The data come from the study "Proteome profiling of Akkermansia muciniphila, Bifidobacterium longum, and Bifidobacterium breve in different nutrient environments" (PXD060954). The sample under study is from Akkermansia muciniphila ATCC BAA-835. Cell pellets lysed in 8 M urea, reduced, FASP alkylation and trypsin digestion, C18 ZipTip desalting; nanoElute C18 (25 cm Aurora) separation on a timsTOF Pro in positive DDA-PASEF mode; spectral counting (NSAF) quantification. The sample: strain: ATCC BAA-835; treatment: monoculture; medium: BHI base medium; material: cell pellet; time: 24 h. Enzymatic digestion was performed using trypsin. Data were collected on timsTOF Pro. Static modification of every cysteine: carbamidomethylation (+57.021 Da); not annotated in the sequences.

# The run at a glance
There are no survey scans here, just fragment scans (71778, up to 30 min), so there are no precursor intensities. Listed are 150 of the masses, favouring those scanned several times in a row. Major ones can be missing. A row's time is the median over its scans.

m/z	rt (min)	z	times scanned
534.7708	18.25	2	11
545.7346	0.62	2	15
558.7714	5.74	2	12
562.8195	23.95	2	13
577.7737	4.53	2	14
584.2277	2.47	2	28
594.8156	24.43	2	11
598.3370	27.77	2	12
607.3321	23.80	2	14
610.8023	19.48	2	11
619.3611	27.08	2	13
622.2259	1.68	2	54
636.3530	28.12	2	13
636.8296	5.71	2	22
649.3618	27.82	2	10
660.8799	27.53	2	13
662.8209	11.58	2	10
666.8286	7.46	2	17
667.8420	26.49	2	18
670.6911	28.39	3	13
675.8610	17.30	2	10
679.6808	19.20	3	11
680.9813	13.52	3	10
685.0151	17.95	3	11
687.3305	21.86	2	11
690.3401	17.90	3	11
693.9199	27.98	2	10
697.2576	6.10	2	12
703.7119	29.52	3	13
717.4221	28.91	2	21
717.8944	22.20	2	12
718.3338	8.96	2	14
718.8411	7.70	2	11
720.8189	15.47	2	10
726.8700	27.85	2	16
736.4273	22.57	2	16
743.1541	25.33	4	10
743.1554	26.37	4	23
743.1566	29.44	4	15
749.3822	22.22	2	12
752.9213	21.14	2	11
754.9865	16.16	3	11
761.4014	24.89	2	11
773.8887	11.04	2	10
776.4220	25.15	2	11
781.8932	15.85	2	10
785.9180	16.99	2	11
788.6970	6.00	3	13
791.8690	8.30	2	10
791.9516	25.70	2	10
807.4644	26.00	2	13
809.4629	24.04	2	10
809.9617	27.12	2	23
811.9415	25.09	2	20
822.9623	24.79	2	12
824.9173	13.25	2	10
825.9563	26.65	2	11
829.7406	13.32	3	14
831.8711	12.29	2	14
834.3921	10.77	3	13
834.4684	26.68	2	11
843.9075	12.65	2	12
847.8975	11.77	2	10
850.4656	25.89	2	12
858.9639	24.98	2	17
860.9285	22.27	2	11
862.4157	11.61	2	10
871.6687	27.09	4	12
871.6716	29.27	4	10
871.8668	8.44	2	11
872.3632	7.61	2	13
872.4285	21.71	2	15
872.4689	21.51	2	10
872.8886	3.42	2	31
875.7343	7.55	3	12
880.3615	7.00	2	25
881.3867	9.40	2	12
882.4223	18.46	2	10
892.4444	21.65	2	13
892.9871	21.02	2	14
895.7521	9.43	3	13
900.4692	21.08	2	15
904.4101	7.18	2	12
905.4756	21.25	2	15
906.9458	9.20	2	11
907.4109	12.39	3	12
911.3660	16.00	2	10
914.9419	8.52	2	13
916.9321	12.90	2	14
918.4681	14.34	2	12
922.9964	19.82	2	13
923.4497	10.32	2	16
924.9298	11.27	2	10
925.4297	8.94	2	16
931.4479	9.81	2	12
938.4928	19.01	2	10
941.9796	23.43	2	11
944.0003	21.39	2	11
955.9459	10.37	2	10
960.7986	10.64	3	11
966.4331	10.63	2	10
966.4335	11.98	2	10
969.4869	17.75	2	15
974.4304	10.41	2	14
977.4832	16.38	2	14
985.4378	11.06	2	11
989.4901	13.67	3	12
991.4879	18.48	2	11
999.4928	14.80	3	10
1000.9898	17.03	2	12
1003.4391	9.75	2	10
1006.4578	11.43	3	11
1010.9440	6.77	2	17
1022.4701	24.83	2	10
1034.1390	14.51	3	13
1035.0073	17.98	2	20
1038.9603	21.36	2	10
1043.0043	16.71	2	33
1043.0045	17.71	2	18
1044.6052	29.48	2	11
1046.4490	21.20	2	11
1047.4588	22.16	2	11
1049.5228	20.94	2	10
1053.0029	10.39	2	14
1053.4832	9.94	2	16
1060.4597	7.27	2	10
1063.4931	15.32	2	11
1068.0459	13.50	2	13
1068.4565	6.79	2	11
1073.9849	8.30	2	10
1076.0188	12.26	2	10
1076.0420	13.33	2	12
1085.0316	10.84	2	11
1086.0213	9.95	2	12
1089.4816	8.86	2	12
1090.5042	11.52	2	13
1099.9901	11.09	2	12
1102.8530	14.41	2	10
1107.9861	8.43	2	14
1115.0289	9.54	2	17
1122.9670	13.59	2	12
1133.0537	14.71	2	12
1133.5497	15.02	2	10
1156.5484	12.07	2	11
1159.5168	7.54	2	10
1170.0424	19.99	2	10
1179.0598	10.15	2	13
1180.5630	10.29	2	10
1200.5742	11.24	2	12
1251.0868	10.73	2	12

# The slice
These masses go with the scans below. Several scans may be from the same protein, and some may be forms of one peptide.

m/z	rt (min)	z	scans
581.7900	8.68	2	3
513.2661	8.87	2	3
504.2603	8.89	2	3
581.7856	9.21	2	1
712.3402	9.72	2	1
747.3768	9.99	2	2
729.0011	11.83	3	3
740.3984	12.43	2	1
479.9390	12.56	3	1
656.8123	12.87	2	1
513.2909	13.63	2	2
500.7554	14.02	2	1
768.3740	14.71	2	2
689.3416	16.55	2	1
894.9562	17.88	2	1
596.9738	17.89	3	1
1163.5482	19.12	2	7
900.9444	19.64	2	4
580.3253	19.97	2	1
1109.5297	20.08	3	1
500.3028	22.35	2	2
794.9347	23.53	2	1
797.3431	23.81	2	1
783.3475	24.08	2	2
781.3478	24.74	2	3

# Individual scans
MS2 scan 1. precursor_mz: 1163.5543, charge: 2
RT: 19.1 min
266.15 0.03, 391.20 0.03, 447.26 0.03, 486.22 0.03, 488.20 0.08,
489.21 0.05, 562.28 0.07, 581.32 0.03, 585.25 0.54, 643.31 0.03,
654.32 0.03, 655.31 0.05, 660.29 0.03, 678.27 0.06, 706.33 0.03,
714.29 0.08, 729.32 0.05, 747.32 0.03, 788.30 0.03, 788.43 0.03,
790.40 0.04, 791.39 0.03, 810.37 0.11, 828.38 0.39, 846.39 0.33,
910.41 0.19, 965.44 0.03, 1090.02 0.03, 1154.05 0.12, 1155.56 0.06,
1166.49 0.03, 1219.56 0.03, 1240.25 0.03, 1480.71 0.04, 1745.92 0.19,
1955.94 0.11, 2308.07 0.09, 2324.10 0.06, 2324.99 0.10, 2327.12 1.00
Interpreted peaks:
488.20  y5
585.25  y6 +P
714.29  y7 +E
910.41  y9 +PV
1480.71  y15
486.22  b5
660.29  b7 +SS
747.32  b8 +S
846.39  b9 +V
729.32  b8-H2O
828.38  b9-H2O
266.15  internal PAP
Matches:
- SQQAASSSVPAPFGTPVEPPADGE - 0.90
Protein: Uncharacterized protein (Amuc_1102, B2UR43)

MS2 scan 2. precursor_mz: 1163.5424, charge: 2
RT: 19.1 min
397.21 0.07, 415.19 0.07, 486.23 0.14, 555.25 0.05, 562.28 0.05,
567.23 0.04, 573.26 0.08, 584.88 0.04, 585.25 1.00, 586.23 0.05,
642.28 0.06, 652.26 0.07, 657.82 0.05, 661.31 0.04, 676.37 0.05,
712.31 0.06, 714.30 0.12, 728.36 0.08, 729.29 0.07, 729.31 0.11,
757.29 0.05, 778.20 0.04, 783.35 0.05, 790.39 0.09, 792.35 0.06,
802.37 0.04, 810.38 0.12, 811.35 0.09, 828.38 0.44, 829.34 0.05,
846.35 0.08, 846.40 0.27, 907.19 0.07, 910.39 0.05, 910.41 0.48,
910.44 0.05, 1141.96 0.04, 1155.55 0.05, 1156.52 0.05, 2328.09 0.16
Same precursor as scan 1 and at about the same time. The peaks in common include scan 1's b5, b9, y6, y7 and y9.
Interpreted peaks:
585.25  y6
714.30  y7 +E
910.41  y9 +PV
415.19  b4
486.23  b5 +A
573.26  b6 +S
846.40  b9 +SSV
555.25  b6-H2O
642.28  b7-H2O
729.31  b8-H2O
828.38  b9-H2O
Matches:
- SQQAASSSVPAPFGTPVEPPADGE - 0.90
Protein: Uncharacterized protein (Amuc_1102, B2UR43)

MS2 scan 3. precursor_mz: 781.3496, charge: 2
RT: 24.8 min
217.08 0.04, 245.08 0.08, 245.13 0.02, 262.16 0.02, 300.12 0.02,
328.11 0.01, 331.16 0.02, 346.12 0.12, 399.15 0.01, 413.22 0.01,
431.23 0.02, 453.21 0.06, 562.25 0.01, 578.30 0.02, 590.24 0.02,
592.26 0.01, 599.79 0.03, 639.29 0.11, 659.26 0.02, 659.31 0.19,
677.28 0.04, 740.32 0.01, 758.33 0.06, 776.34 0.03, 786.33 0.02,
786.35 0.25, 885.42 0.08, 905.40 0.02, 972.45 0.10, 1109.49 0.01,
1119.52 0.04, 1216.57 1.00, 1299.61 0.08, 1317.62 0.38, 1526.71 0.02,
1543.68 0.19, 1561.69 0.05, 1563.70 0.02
Interpreted peaks:
453.21  y3 +YDR
639.29  y4 +W
786.35  y5 +F
885.42  y6 +V
972.45  y7 +S
1119.52  y8 +F
1216.57  y9 +P
1317.62  y10 +T
659.31  y10²⁺
245.08  b2 +DE
346.12  b3 +T
590.24  b5 +PF
677.28  b6 +S
776.34  b7 +V
1109.49  b9 +FW
599.79  y9-H2O²⁺
1299.61  y10-H2O
328.11  b3-H2O
659.26  b6-H2O
758.33  b7-H2O
905.40  b8-H2O
217.08  a2
562.25  a5
1561.69  precursor
245.13  internal PF
431.23  internal PFSV
578.30  internal PFSVF
Matches:
- DETPFSVFWYDR - 0.99
Protein: Uncharacterized protein (Amuc_1102, B2UR43)

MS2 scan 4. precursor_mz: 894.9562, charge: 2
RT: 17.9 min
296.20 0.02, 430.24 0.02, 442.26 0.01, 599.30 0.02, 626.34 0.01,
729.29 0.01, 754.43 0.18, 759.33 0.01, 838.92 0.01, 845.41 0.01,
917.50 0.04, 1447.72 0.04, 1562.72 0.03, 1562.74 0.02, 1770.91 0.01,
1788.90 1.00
Interpreted peaks:
430.24  y3 +PWK
754.43  y6 +PAR
917.50  y7 +Y
1447.72  y12
1562.74  y13 +D
599.30  b6
759.33  b7 +C
1788.90  precursor
Matches:
- LLDGAECLYPARPWK - 0.99
Protein: HAD-superfamily subfamily IB hydrolase, TIGR01490 (Amuc_0436, B2UNG2)

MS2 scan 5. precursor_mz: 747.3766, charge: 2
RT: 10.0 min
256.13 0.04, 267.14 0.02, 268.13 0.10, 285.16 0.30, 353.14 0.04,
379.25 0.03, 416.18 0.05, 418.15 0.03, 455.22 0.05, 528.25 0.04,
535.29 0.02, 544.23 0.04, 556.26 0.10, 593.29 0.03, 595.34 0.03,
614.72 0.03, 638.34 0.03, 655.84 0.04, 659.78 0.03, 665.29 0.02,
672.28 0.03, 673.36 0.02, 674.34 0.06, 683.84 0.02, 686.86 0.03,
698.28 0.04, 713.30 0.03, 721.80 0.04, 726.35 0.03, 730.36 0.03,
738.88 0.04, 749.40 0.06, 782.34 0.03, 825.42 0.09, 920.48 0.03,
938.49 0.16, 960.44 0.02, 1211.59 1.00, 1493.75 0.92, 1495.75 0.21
Interpreted peaks:
825.42  y8
938.49  y9 +I
638.34  y12²⁺ +SHL
556.26  b5
726.35  b7 +IG
674.34  b13²⁺
920.48  y9-H2O
673.36  y13-NH3²⁺
738.88  precursor-NH3²⁺
1493.75  precursor
Matches:
- MSSHLIGGHVNDVK - 0.90
Protein: Xylose isomerase domain protein TIM barrel (Amuc_0254, B2UME8)

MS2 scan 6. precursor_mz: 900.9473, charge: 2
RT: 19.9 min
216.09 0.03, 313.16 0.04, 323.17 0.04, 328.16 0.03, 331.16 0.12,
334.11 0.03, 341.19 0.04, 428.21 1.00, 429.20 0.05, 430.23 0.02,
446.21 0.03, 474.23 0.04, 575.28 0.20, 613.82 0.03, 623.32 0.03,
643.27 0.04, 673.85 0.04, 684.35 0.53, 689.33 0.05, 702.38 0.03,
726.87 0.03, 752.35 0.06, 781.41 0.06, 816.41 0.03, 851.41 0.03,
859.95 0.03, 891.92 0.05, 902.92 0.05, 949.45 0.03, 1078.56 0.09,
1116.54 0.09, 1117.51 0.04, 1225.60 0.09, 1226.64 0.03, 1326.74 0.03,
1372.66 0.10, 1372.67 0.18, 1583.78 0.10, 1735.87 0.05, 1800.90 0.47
Interpreted peaks: no assignments
Matches: no peptide assigned

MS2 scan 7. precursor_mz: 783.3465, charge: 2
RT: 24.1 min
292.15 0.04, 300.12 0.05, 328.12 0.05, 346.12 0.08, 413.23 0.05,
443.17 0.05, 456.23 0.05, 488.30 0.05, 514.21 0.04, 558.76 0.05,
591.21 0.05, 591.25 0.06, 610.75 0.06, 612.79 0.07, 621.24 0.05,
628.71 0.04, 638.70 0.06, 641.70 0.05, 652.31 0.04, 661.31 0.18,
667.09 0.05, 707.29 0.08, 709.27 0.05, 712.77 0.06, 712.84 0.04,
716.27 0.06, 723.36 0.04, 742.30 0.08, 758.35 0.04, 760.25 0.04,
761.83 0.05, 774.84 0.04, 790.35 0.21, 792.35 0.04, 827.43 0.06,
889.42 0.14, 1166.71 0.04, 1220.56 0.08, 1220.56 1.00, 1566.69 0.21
Interpreted peaks:
790.35  y5
889.42  y6 +V
1220.56  y9 +PFS
661.31  y10²⁺ +T
346.12  b3 +DET
443.17  b4 +P
652.31  y10-H2O²⁺
328.12  b3-H2O
774.84  precursor-NH3²⁺
Matches:
- DETPFSVFW(kyn)YDR - 0.35
Protein: Uncharacterized protein (Amuc_1102, B2UR43), if the peptide is right

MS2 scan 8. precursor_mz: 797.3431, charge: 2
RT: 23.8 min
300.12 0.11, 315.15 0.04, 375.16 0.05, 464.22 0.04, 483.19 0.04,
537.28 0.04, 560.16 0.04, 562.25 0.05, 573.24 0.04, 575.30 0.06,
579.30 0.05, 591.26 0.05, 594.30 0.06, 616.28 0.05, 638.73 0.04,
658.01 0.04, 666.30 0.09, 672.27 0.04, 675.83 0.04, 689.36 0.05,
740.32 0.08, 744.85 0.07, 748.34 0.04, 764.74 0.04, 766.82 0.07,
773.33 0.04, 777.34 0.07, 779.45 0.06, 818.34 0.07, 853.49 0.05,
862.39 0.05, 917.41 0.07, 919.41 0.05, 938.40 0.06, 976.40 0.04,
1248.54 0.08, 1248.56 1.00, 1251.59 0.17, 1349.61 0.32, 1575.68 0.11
Interpreted peaks:
818.34  y5
917.41  y6 +V
1248.56  y9 +PFS
1349.61  y10 +T
616.28  y9-NH3²⁺
666.30  y10-H2O²⁺
Matches:
- DETPFSVFW(diox)YDR - 0.35
Protein: Uncharacterized protein (Amuc_1102, B2UR43), if the peptide is right

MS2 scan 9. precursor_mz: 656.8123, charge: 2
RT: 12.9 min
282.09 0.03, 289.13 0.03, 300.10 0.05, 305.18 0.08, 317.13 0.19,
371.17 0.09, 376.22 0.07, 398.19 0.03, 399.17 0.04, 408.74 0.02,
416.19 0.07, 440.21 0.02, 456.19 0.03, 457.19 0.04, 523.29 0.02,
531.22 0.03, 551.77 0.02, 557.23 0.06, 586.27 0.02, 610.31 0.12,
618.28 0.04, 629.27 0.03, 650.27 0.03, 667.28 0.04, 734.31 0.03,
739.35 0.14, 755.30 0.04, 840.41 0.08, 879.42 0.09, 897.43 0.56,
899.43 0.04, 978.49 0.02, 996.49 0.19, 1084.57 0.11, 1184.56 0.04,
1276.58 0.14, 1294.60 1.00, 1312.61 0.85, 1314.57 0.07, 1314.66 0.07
Interpreted peaks:
305.18  y3 +GTK
376.22  y4 +A
523.29  y5 +F
610.31  y6 +S
739.35  y7 +E
840.41  y8 +T
897.43  y9 +G
996.49  y10 +V
1184.56  y12 +GM
317.13  b3 +QGM
416.19  b4 +V
879.42  y9-H2O
440.21  y9-H2O²⁺
978.49  y10-H2O
300.10  b3-NH3
398.19  b4-H2O
399.17  b4-NH3
456.19  b5-NH3
557.23  b6-NH3
289.13  a3
1312.61  precursor
Matches:
- QGMVGTESFAGTK - 0.99
Protein: Xylose isomerase domain protein TIM barrel (Amuc_0254, B2UME8)

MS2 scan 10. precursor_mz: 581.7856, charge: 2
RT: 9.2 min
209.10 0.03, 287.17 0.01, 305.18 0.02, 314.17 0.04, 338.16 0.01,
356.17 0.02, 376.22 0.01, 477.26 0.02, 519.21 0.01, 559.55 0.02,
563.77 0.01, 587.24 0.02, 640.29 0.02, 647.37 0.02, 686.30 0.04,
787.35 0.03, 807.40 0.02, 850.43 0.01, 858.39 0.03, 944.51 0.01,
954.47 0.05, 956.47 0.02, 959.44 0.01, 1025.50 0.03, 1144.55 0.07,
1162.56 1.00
Interpreted peaks:
305.18  y3 +TGK
376.22  y4 +A
477.26  y5 +T
647.37  y7 +AV
807.40  y8 +C
954.47  y9 +F
1025.50  y10 +A
209.10  b2 +HA
356.17  b3 +F
587.24  b5 +CA
686.30  b6 +V
787.35  b7 +T
858.39  b8 +A
959.44  b9 +T
287.17  y3-H2O
338.16  b3-H2O
1162.56  precursor
Matches:
- HAFCAVTATGK - 0.99
Protein: Adenosylhomocysteinase (Amuc_0818, B2UQB6)

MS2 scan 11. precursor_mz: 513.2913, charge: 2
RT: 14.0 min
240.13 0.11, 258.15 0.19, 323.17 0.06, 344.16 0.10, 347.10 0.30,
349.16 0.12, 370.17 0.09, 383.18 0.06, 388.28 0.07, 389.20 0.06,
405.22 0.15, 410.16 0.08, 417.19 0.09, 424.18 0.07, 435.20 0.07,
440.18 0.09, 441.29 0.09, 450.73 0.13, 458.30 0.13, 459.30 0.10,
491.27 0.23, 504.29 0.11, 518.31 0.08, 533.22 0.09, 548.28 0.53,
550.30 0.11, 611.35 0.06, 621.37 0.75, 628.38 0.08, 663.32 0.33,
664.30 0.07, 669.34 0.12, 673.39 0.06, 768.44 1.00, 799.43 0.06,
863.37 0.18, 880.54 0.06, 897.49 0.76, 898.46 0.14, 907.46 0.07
Interpreted peaks:
458.30  y4
621.37  y5 +Y
768.44  y6 +F
897.49  y7 +E
258.15  b2 +KE
405.22  b3 +F
441.29  y4-NH3
240.13  b2-H2O
504.29  precursor-H2O²⁺
440.18  internal EFY
Matches:
- KEFYALVR - 0.99
Protein: Tetratricopeptide repeat protein (Amuc_1857, B2UN60)

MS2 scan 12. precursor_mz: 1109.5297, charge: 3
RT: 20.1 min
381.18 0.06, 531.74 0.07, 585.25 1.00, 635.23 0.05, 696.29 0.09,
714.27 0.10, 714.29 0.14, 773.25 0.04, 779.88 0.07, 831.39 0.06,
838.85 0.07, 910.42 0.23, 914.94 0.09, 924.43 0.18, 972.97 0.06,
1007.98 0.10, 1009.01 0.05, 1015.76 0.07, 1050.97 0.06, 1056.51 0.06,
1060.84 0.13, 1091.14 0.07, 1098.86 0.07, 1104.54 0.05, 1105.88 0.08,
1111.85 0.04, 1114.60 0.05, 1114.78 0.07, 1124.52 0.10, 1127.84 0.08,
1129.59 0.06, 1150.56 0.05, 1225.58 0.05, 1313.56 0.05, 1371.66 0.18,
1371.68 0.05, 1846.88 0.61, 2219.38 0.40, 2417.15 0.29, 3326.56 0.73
Against scan 1, the neutral mass is about 1000.47 Da heavier. Recurring here: that scan's y6, y7 and y9. Shifted by that mass: that scan's b9 to 1846.88 (b17 here).
Interpreted peaks:
585.25  y6
714.29  y7 +E
910.42  y9 +PV
1846.88  b17
1007.98  b19²⁺ +PA
1056.51  b20²⁺ +P
2417.15  b23 +FGT
1371.66  b26²⁺ +PVE
696.29  y7-H2O
914.94  b17-H2O²⁺
3326.56  precursor
381.18  internal PPAD
Matches:
- YPEIMRPNSQQAASSSVPAPFGTPVEPPADGE - 0.60
Protein: Uncharacterized protein (Amuc_1102, B2UR43), if the peptide is right

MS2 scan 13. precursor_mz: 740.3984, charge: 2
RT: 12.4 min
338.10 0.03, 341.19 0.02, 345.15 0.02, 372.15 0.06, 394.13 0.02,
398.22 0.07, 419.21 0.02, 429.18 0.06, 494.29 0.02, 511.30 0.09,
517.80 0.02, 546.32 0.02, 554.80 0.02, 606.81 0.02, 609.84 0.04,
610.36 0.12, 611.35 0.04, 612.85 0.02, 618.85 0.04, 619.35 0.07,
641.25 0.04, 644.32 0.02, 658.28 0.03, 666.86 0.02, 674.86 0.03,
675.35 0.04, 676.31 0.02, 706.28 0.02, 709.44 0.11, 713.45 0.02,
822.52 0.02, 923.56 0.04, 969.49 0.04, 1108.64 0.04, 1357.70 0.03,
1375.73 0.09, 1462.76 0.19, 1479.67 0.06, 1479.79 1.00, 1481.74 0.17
Interpreted peaks:
341.19  y3 +HGK
398.22  y4 +G
511.30  y5 +I
610.36  y6 +V
709.44  y7 +V
822.52  y8 +L
923.56  y9 +T
1108.64  y11 +GQ
618.85  y12²⁺ +Q
372.15  b3 +NEQ
429.18  b4 +G
658.28  b6 +QT
969.49  b9 +LVV
517.80  y10-NH3²⁺
546.32  y11-NH3²⁺
609.84  y12-H2O²⁺
674.86  y13-NH3²⁺
641.25  b6-NH3
1479.79  precursor
Matches:
- NEQGQTLVVIGHGK - 0.99
Protein: Adenosylhomocysteinase (Amuc_0818, B2UQB6)

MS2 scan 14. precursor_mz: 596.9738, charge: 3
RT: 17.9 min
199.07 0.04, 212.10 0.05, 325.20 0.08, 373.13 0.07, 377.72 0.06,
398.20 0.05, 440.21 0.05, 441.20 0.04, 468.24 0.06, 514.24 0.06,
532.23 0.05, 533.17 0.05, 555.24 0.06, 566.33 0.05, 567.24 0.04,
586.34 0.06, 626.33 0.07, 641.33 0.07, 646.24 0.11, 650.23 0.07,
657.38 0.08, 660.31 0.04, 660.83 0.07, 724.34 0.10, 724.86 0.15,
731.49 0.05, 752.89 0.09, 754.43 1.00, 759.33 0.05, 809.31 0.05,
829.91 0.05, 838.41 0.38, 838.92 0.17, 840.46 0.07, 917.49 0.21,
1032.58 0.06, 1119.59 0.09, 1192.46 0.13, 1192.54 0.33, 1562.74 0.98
Same neutral mass as scan 4, in a different charge state and at about the same time. Recurring here: that scan's b7, y6, y7 and y13.
Interpreted peaks:
586.34  y4
657.38  y5 +A
754.43  y6 +P
377.72  y6²⁺
917.49  y7 +Y
1562.74  y13
838.41  y14²⁺ +L
759.33  b7
829.91  y14-NH3²⁺
325.20  internal PAR
373.13  internal DGAE
Matches:
- LLDGAECLYPARPWK - 0.99
Protein: HAD-superfamily subfamily IB hydrolase, TIGR01490 (Amuc_0436, B2UNG2)

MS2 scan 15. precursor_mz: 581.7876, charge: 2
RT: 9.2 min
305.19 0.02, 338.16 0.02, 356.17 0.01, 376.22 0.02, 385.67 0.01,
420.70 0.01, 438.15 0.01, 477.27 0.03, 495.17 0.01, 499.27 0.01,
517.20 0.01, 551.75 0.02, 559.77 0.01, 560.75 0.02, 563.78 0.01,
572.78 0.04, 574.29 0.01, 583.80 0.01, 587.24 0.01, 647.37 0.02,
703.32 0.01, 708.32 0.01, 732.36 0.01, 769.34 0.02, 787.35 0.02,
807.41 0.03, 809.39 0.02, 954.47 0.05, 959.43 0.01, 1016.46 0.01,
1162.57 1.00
Same precursor as scan 10 and at about the same time. Shared peaks include scan 10's b7, b9, y3, y4, y5, y7, y8 and y9.
Interpreted peaks:
305.19  y3 +TGK
376.22  y4 +A
477.27  y5 +T
647.37  y7 +AV
807.41  y8 +C
954.47  y9 +F
356.17  b3 +HAF
587.24  b5 +CA
787.35  b7 +VT
959.43  b9 +AT
1016.46  b10 +G
338.16  b3-H2O
769.34  b7-H2O
420.70  b8-H2O²⁺
572.78  precursor-H2O²⁺
1162.57  precursor
Matches:
- HAFCAVTATGK - 0.99
Protein: Adenosylhomocysteinase (Amuc_0818, B2UQB6)

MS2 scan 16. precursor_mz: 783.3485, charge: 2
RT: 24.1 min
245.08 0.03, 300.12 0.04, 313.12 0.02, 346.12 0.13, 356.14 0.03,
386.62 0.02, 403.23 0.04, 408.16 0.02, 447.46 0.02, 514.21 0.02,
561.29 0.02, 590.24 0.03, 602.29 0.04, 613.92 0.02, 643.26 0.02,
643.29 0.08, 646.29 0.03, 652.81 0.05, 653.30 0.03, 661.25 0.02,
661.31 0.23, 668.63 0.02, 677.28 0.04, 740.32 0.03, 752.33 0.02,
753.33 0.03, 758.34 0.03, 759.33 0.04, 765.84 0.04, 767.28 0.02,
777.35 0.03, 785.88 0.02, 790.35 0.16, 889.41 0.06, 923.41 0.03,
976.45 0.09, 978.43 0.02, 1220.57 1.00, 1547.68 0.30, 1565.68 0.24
Against scan 3, the neutral mass is about 4.00 Da heavier. The peaks in common include that scan's b2, b3, b5 and b6. Moved by the same mass: scan 3's y4 to 643.29, y5 to 790.35, y6 to 889.41, y7 to 976.45, y9 to 1220.57.
Interpreted peaks:
643.29  y4
790.35  y5 +F
889.41  y6 +V
976.45  y7 +S
1220.57  y9 +PF
661.31  y10²⁺ +T
245.08  b2 +DE
346.12  b3 +T
590.24  b5 +PF
677.28  b6 +S
923.41  b8 +VF
758.34  b7-H2O
1565.68  precursor
Matches:
- DETPFSVFW(kyn)YDR - 0.85
Protein: Uncharacterized protein (Amuc_1102, B2UR43)

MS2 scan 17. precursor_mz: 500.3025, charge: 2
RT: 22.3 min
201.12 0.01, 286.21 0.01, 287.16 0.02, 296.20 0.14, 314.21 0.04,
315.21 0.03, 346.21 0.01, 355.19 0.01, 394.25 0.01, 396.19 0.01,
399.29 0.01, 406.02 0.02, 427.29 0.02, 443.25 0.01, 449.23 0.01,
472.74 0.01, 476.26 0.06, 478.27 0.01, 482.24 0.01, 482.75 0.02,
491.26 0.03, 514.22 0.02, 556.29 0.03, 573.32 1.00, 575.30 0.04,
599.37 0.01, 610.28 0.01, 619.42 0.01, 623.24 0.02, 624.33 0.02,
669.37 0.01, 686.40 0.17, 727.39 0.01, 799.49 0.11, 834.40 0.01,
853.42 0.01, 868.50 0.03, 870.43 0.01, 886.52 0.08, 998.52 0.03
Interpreted peaks:
476.26  y4
573.32  y5 +P
287.16  y5²⁺
686.40  y6 +L
799.49  y7 +L
886.52  y8 +S
314.21  b3 +LSL
427.29  b4 +L
556.29  y5-NH3
669.37  y6-NH3
868.50  y8-H2O
296.20  b3-H2O
286.21  a3
399.29  a4
Matches:
- LSLLPGIMR - 0.99
Protein: Xylose isomerase domain protein TIM barrel (Amuc_0254, B2UME8)

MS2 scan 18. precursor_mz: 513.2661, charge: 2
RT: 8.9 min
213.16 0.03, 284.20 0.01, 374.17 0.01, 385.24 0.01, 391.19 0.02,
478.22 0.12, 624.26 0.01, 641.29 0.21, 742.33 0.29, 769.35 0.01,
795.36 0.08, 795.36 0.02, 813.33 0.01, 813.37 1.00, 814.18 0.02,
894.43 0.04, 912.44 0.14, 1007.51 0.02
Interpreted peaks:
391.19  y3 +SER
478.22  y4 +S
641.29  y5 +Y
742.33  y6 +T
813.37  y7 +A
912.44  y8 +V
213.16  b2 +IV
284.20  b3 +A
385.24  b4 +T
374.17  y3-NH3
624.26  y5-NH3
795.36  y7-H2O
894.43  y8-H2O
Matches:
- IVATYSSER - 0.99
Protein: Uncharacterized protein (Amuc_1102, B2UR43)

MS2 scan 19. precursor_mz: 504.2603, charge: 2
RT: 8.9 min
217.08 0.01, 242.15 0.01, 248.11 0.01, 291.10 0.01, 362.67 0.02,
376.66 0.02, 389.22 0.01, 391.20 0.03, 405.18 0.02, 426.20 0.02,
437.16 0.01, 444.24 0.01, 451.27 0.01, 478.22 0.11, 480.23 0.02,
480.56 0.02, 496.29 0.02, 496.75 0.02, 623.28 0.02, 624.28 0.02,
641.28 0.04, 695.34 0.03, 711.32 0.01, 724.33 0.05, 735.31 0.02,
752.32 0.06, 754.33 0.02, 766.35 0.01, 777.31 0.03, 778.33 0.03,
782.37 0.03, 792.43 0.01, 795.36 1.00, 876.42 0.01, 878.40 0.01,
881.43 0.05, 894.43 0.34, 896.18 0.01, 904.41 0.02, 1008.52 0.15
Compared with scan 18, this peptide measures about 18.01 Da lighter. The peaks in common include scan 18's y3, y4 and y5. Shifted by that mass: scan 18's y6 to 724.33, y7 to 795.36, y8 to 894.43.
Interpreted peaks:
391.20  y3 +SER
478.22  y4 +S
641.28  y5 +Y
724.33  y6 +T(-h2o)
362.67  y6²⁺
795.36  y7 +A
894.43  y8 +V
623.28  y5-H2O
778.33  y7-NH3
876.42  y8-H2O
217.08  internal SE
405.18  internal AT(-h2o)YS
Matches:
- IVAT(-h2o)YSSER - 0.90
Protein: Uncharacterized protein (Amuc_1102, B2UR43)

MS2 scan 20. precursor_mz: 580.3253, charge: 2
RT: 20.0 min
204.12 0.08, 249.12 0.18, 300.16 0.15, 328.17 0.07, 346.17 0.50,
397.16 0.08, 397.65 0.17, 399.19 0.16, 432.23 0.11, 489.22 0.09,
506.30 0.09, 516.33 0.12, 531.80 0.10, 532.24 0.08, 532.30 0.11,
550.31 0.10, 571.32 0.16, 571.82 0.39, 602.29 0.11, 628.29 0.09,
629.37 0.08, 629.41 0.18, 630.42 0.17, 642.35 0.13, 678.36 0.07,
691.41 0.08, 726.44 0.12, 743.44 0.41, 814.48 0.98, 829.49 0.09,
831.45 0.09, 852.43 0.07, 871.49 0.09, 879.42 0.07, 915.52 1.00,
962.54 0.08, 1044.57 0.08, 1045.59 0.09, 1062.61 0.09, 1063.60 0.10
Interpreted peaks:
743.44  y6
814.48  y7 +A
915.52  y8 +T
1062.61  y9 +F
531.80  y9²⁺
346.17  b3 +PFT
532.24  b5 +AD
1044.57  y9-H2O
328.17  b3-H2O
571.32  precursor-H2O²⁺
571.82  precursor-NH3²⁺
249.12  internal FT
532.30  y9²⁺ 13C
1063.60  y9 13C
Matches:
- PFTADLLQVR - 0.99
Protein: Xylose isomerase domain protein TIM barrel (Amuc_0254, B2UME8)

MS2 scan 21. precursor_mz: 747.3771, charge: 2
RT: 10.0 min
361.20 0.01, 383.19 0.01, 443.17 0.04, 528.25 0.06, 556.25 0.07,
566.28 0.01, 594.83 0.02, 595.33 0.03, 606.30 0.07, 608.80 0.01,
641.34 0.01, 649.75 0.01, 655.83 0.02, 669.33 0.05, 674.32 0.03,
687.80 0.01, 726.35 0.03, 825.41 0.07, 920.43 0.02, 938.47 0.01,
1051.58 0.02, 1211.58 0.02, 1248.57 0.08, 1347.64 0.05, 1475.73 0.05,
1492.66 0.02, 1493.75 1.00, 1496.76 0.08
Same precursor as scan 5 and at about the same time. Shared peaks include scan 5's b5, b7, b13²⁺ and y8.
Interpreted peaks:
361.20  y3 +DVK
825.41  y8
1051.58  y10 +LI
443.17  b4
556.25  b5 +L
669.33  b6 +I
726.35  b7 +G
920.43  b9 +GH
1248.57  b12 +VND
1347.64  b13 +V
674.32  b13²⁺
383.19  b8-H2O²⁺
528.25  a5
641.34  a6
1493.75  precursor
Matches:
- MSSHLIGGHVNDVK - 0.99
Protein: Xylose isomerase domain protein TIM barrel (Amuc_0254, B2UME8)

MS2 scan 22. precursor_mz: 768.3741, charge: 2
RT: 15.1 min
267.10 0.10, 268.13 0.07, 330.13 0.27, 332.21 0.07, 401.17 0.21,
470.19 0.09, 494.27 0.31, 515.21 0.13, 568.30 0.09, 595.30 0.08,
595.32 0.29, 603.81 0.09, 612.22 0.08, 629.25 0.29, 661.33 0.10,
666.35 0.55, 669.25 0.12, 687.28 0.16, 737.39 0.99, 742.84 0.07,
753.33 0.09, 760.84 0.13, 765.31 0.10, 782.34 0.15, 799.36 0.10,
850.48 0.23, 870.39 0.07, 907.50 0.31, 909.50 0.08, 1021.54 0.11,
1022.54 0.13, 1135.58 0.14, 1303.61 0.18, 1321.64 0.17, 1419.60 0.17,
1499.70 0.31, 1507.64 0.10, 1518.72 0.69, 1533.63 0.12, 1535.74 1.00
Interpreted peaks: no assignments
Matches: no confident match

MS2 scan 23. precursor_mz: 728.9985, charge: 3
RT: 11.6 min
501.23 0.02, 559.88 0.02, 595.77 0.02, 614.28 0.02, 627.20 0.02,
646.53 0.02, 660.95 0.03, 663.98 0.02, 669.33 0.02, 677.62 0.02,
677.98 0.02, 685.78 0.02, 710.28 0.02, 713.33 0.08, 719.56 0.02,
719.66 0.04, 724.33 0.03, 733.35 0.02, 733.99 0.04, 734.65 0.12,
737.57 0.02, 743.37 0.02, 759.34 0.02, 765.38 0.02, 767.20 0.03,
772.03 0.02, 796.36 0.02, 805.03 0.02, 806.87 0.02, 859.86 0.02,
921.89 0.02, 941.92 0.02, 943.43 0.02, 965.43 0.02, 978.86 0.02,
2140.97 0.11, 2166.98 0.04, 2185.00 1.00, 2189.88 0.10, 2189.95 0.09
Interpreted peaks: no assignments
Matches: not identified

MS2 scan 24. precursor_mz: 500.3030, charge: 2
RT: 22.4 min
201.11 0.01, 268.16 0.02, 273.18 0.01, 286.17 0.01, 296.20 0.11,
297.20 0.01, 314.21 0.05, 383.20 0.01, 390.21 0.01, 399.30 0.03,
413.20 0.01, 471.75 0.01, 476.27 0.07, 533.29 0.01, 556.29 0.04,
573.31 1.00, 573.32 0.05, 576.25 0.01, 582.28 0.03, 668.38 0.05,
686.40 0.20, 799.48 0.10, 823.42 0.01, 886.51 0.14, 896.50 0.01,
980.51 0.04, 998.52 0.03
The same precursor as scan 17 and at about the same time. The peaks in common include scan 17's y4, y5, y6, y7 and y8.
Interpreted peaks:
476.27  y4
573.31  y5 +P
686.40  y6 +L
799.48  y7 +L
886.51  y8 +S
556.29  y5-NH3
296.20  b3-H2O
268.16  internal LPG
Matches:
- LSLLPGIMR - 0.99
Protein: Xylose isomerase domain protein TIM barrel (Amuc_0254, B2UME8)

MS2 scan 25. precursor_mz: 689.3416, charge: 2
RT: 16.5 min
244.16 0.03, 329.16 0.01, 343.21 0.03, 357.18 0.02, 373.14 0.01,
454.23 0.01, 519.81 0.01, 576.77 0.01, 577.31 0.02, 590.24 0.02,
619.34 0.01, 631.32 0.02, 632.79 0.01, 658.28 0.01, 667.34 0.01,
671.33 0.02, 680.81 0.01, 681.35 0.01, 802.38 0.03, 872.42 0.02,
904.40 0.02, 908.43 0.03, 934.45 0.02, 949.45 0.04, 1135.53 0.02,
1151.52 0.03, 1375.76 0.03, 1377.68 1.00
Against scan 14, the neutral mass is about 411.23 Da lighter. Shifted by that mass, divided by the ion's charge: scan 14's y6 to 343.21 (y3 here), y13 to 1151.52 (y10 here), y14²⁺ to 632.79 (y11²⁺ here).
Interpreted peaks:
343.21  y3 +PAR
619.34  y5 +LY
908.43  y7 +EC
1151.52  y10 +DGA
632.79  y11²⁺ +L
872.42  b8
1377.68  precursor
Matches:
- LLDGAECLYPAR - 0.90
Protein: HAD-superfamily subfamily IB hydrolase, TIGR01490 (Amuc_0436, B2UNG2)

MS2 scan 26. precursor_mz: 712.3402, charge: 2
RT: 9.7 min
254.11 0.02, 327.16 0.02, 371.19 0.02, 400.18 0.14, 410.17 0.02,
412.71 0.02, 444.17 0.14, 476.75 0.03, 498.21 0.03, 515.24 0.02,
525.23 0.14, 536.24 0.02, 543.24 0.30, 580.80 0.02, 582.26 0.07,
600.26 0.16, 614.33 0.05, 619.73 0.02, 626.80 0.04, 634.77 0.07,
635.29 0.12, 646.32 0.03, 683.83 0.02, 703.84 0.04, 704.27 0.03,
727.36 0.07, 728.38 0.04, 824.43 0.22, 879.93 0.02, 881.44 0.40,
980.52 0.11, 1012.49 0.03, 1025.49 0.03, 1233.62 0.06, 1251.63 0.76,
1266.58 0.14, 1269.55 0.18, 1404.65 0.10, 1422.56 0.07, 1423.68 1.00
Interpreted peaks: no assignments
Matches: unidentified

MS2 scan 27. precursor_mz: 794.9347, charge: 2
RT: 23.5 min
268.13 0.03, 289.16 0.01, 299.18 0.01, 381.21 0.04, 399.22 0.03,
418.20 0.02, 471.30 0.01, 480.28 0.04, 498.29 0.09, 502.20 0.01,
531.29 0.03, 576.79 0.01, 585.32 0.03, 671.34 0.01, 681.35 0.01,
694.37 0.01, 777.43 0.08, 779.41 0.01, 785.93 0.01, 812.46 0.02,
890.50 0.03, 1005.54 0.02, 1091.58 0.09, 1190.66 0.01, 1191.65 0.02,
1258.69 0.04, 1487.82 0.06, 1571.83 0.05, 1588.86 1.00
Interpreted peaks:
289.16  y2 +NR
418.20  y3 +E
531.29  y4 +L
777.43  y6 +FV
890.50  y7 +I
1091.58  y9 +SN
1190.66  y10 +V
1487.82  y13 +PSL
399.22  b4
498.29  b5 +V
585.32  b6 +S
812.46  b8 +NI
268.13  b3-H2O
381.21  b4-H2O
480.28  b5-H2O
681.35  b7-H2O
785.93  precursor-H2O²⁺
1588.86  precursor
Matches:
- TPSLVSNIFVLENR - 0.99
Protein: Tetratricopeptide repeat protein (Amuc_1857, B2UN60)

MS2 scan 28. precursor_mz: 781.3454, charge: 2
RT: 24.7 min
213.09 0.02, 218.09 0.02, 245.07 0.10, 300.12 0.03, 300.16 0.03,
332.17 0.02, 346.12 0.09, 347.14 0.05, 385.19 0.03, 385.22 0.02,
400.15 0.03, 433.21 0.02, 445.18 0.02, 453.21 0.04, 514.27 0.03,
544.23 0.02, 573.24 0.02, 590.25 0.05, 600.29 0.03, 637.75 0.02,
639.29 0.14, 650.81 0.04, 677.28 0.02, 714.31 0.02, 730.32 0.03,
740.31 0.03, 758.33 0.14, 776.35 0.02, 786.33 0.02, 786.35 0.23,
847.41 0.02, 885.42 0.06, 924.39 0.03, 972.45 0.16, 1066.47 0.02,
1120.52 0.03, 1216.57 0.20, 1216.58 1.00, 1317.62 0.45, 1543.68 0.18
Same precursor as scan 3 and at about the same time. Shared peaks include that scan's b7, y3, y4, y5, y6, y7, y9 and y10.
Interpreted peaks:
453.21  y3 +YDR
639.29  y4 +W
786.35  y5 +F
885.42  y6 +V
972.45  y7 +S
1216.58  y9 +PF
1317.62  y10 +T
245.07  b2 +DE
346.12  b3 +T
590.25  b5 +PF
677.28  b6 +S
776.35  b7 +V
600.29  y9-NH3²⁺
650.81  y10-NH3²⁺
758.33  b7-H2O
433.21  internal TPFS
Matches:
- DETPFSVFWYDR - 0.90
Protein: Uncharacterized protein (Amuc_1102, B2UR43)

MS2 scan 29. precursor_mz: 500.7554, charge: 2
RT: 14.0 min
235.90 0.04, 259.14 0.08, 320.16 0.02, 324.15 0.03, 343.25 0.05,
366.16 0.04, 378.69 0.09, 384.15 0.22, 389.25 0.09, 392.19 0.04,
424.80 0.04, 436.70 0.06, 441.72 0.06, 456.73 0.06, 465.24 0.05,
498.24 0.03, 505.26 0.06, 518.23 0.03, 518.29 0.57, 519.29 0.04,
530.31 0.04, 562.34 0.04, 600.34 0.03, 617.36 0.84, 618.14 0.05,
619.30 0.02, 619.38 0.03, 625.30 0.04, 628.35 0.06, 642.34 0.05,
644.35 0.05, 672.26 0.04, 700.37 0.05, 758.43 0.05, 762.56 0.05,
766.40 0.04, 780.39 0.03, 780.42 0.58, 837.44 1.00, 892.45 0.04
Interpreted peaks:
389.25  y3 +LTR
518.29  y4 +E
617.36  y5 +V
780.42  y6 +Y
837.44  y7 +G
259.14  y2-NH3
600.34  y5-NH3
320.16  internal GYV
Matches:
- YGYVELTR - 0.99
Protein: Adenosylhomocysteinase (Amuc_0818, B2UQB6)

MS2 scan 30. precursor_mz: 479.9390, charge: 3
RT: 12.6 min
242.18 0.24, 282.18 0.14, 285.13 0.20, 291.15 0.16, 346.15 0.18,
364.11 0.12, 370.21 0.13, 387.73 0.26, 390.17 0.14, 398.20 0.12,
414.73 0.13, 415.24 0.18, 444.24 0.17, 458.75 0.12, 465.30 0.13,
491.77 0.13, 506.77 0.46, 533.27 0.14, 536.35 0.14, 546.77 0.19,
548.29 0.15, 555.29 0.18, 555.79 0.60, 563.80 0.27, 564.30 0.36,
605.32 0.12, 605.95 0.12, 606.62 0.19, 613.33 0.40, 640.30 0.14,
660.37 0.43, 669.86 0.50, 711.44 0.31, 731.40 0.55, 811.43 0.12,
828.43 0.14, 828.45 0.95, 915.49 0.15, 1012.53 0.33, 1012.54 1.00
Interpreted peaks:
660.37  y5
731.40  y6 +A
828.45  y7 +P
414.73  y7²⁺
915.49  y8 +S
1012.54  y9 +P
506.77  y9²⁺
563.80  y10²⁺ +N
613.33  y11²⁺ +V
811.43  y7-NH3
282.18  internal PAL
398.20  internal VNPS
564.30  y10²⁺ 13C
Matches:
- VLVNPSPALKEDR - 0.99
Protein: HAD-superfamily subfamily IB hydrolase, TIGR01490 (Amuc_0436, B2UNG2)

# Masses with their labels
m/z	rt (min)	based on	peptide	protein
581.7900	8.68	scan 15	HAFCAVTATGK	Adenosylhomocysteinase (B2UQB6)
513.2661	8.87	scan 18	IVATYSSER	Uncharacterized protein (B2UR43)
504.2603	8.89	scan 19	IVAT(-h2o)YSSER	Uncharacterized protein (B2UR43)
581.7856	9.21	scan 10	HAFCAVTATGK	Adenosylhomocysteinase (B2UQB6)
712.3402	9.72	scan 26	unassigned	-
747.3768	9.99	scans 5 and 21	MSSHLIGGHVNDVK	Xylose isomerase domain protein TIM barrel (B2UME8)
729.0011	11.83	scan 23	unassigned	-
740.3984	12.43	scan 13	NEQGQTLVVIGHGK	Adenosylhomocysteinase (B2UQB6)
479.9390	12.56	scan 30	VLVNPSPALKEDR	HAD-superfamily subfamily IB hydrolase, TIGR01490 (B2UNG2)
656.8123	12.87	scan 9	QGMVGTESFAGTK	Xylose isomerase domain protein TIM barrel (B2UME8)
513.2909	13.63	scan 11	KEFYALVR	Tetratricopeptide repeat protein (B2UN60)
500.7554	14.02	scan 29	YGYVELTR	Adenosylhomocysteinase (B2UQB6)
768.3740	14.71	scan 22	unassigned	-
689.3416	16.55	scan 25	LLDGAECLYPAR	HAD-superfamily subfamily IB hydrolase, TIGR01490 (B2UNG2)
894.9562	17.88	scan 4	LLDGAECLYPARPWK	HAD-superfamily subfamily IB hydrolase, TIGR01490 (B2UNG2)
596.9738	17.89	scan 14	LLDGAECLYPARPWK	HAD-superfamily subfamily IB hydrolase, TIGR01490 (B2UNG2)
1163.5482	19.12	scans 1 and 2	SQQAASSSVPAPFGTPVEPPADGE	Uncharacterized protein (B2UR43)
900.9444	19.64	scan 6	unassigned	-
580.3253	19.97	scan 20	PFTADLLQVR	Xylose isomerase domain protein TIM barrel (B2UME8)
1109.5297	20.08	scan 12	YPEIMRPNSQQAASSSVPAPFGTPVEPPADGE (uncertain)	Uncharacterized protein (B2UR43), if the peptide is right
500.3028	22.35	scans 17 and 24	LSLLPGIMR	Xylose isomerase domain protein TIM barrel (B2UME8)
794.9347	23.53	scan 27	TPSLVSNIFVLENR	Tetratricopeptide repeat protein (B2UN60)
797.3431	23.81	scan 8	DETPFSVFW(diox)YDR (only a guess)	Uncharacterized protein (B2UR43), if the peptide is right
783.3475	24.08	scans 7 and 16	DETPFSVFW(kyn)YDR	Uncharacterized protein (B2UR43)
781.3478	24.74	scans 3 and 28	DETPFSVFWYDR	Uncharacterized protein (B2UR43)

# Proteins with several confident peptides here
- Scans 1, 2, 3, 16, 18, 19 and 28: 3 peptides of Uncharacterized protein (Amuc_1102, B2UR43). These scans cover residues 161-169, 195-206 and 215-238 of its 238 residues. Scans 7, 8 and 12 may belong here too.
- Scans 4, 14, 25 and 30: 3 peptides of HAD-superfamily subfamily IB hydrolase, TIGR01490 (Amuc_0436, B2UNG2). These scans cover residues 201-228 of its 255 residues.
- Scans 5, 9, 17, 20, 21 and 24: 4 peptides of Xylose isomerase domain protein TIM barrel (Amuc_0254, B2UME8). These scans cover residues 39-47, 78-87, 134-146 and 239-252 of its 311 residues.
- Scans 10, 13, 15 and 29: 3 peptides of Adenosylhomocysteinase (Amuc_0818, B2UQB6). These scans cover residues 118-125, 170-183 and 229-239 of its 350 residues.
- Scans 11 and 27: 2 peptides of Tetratricopeptide repeat protein (Amuc_1857, B2UN60). These scans cover residues 195-202 and 225-238 of its 291 residues.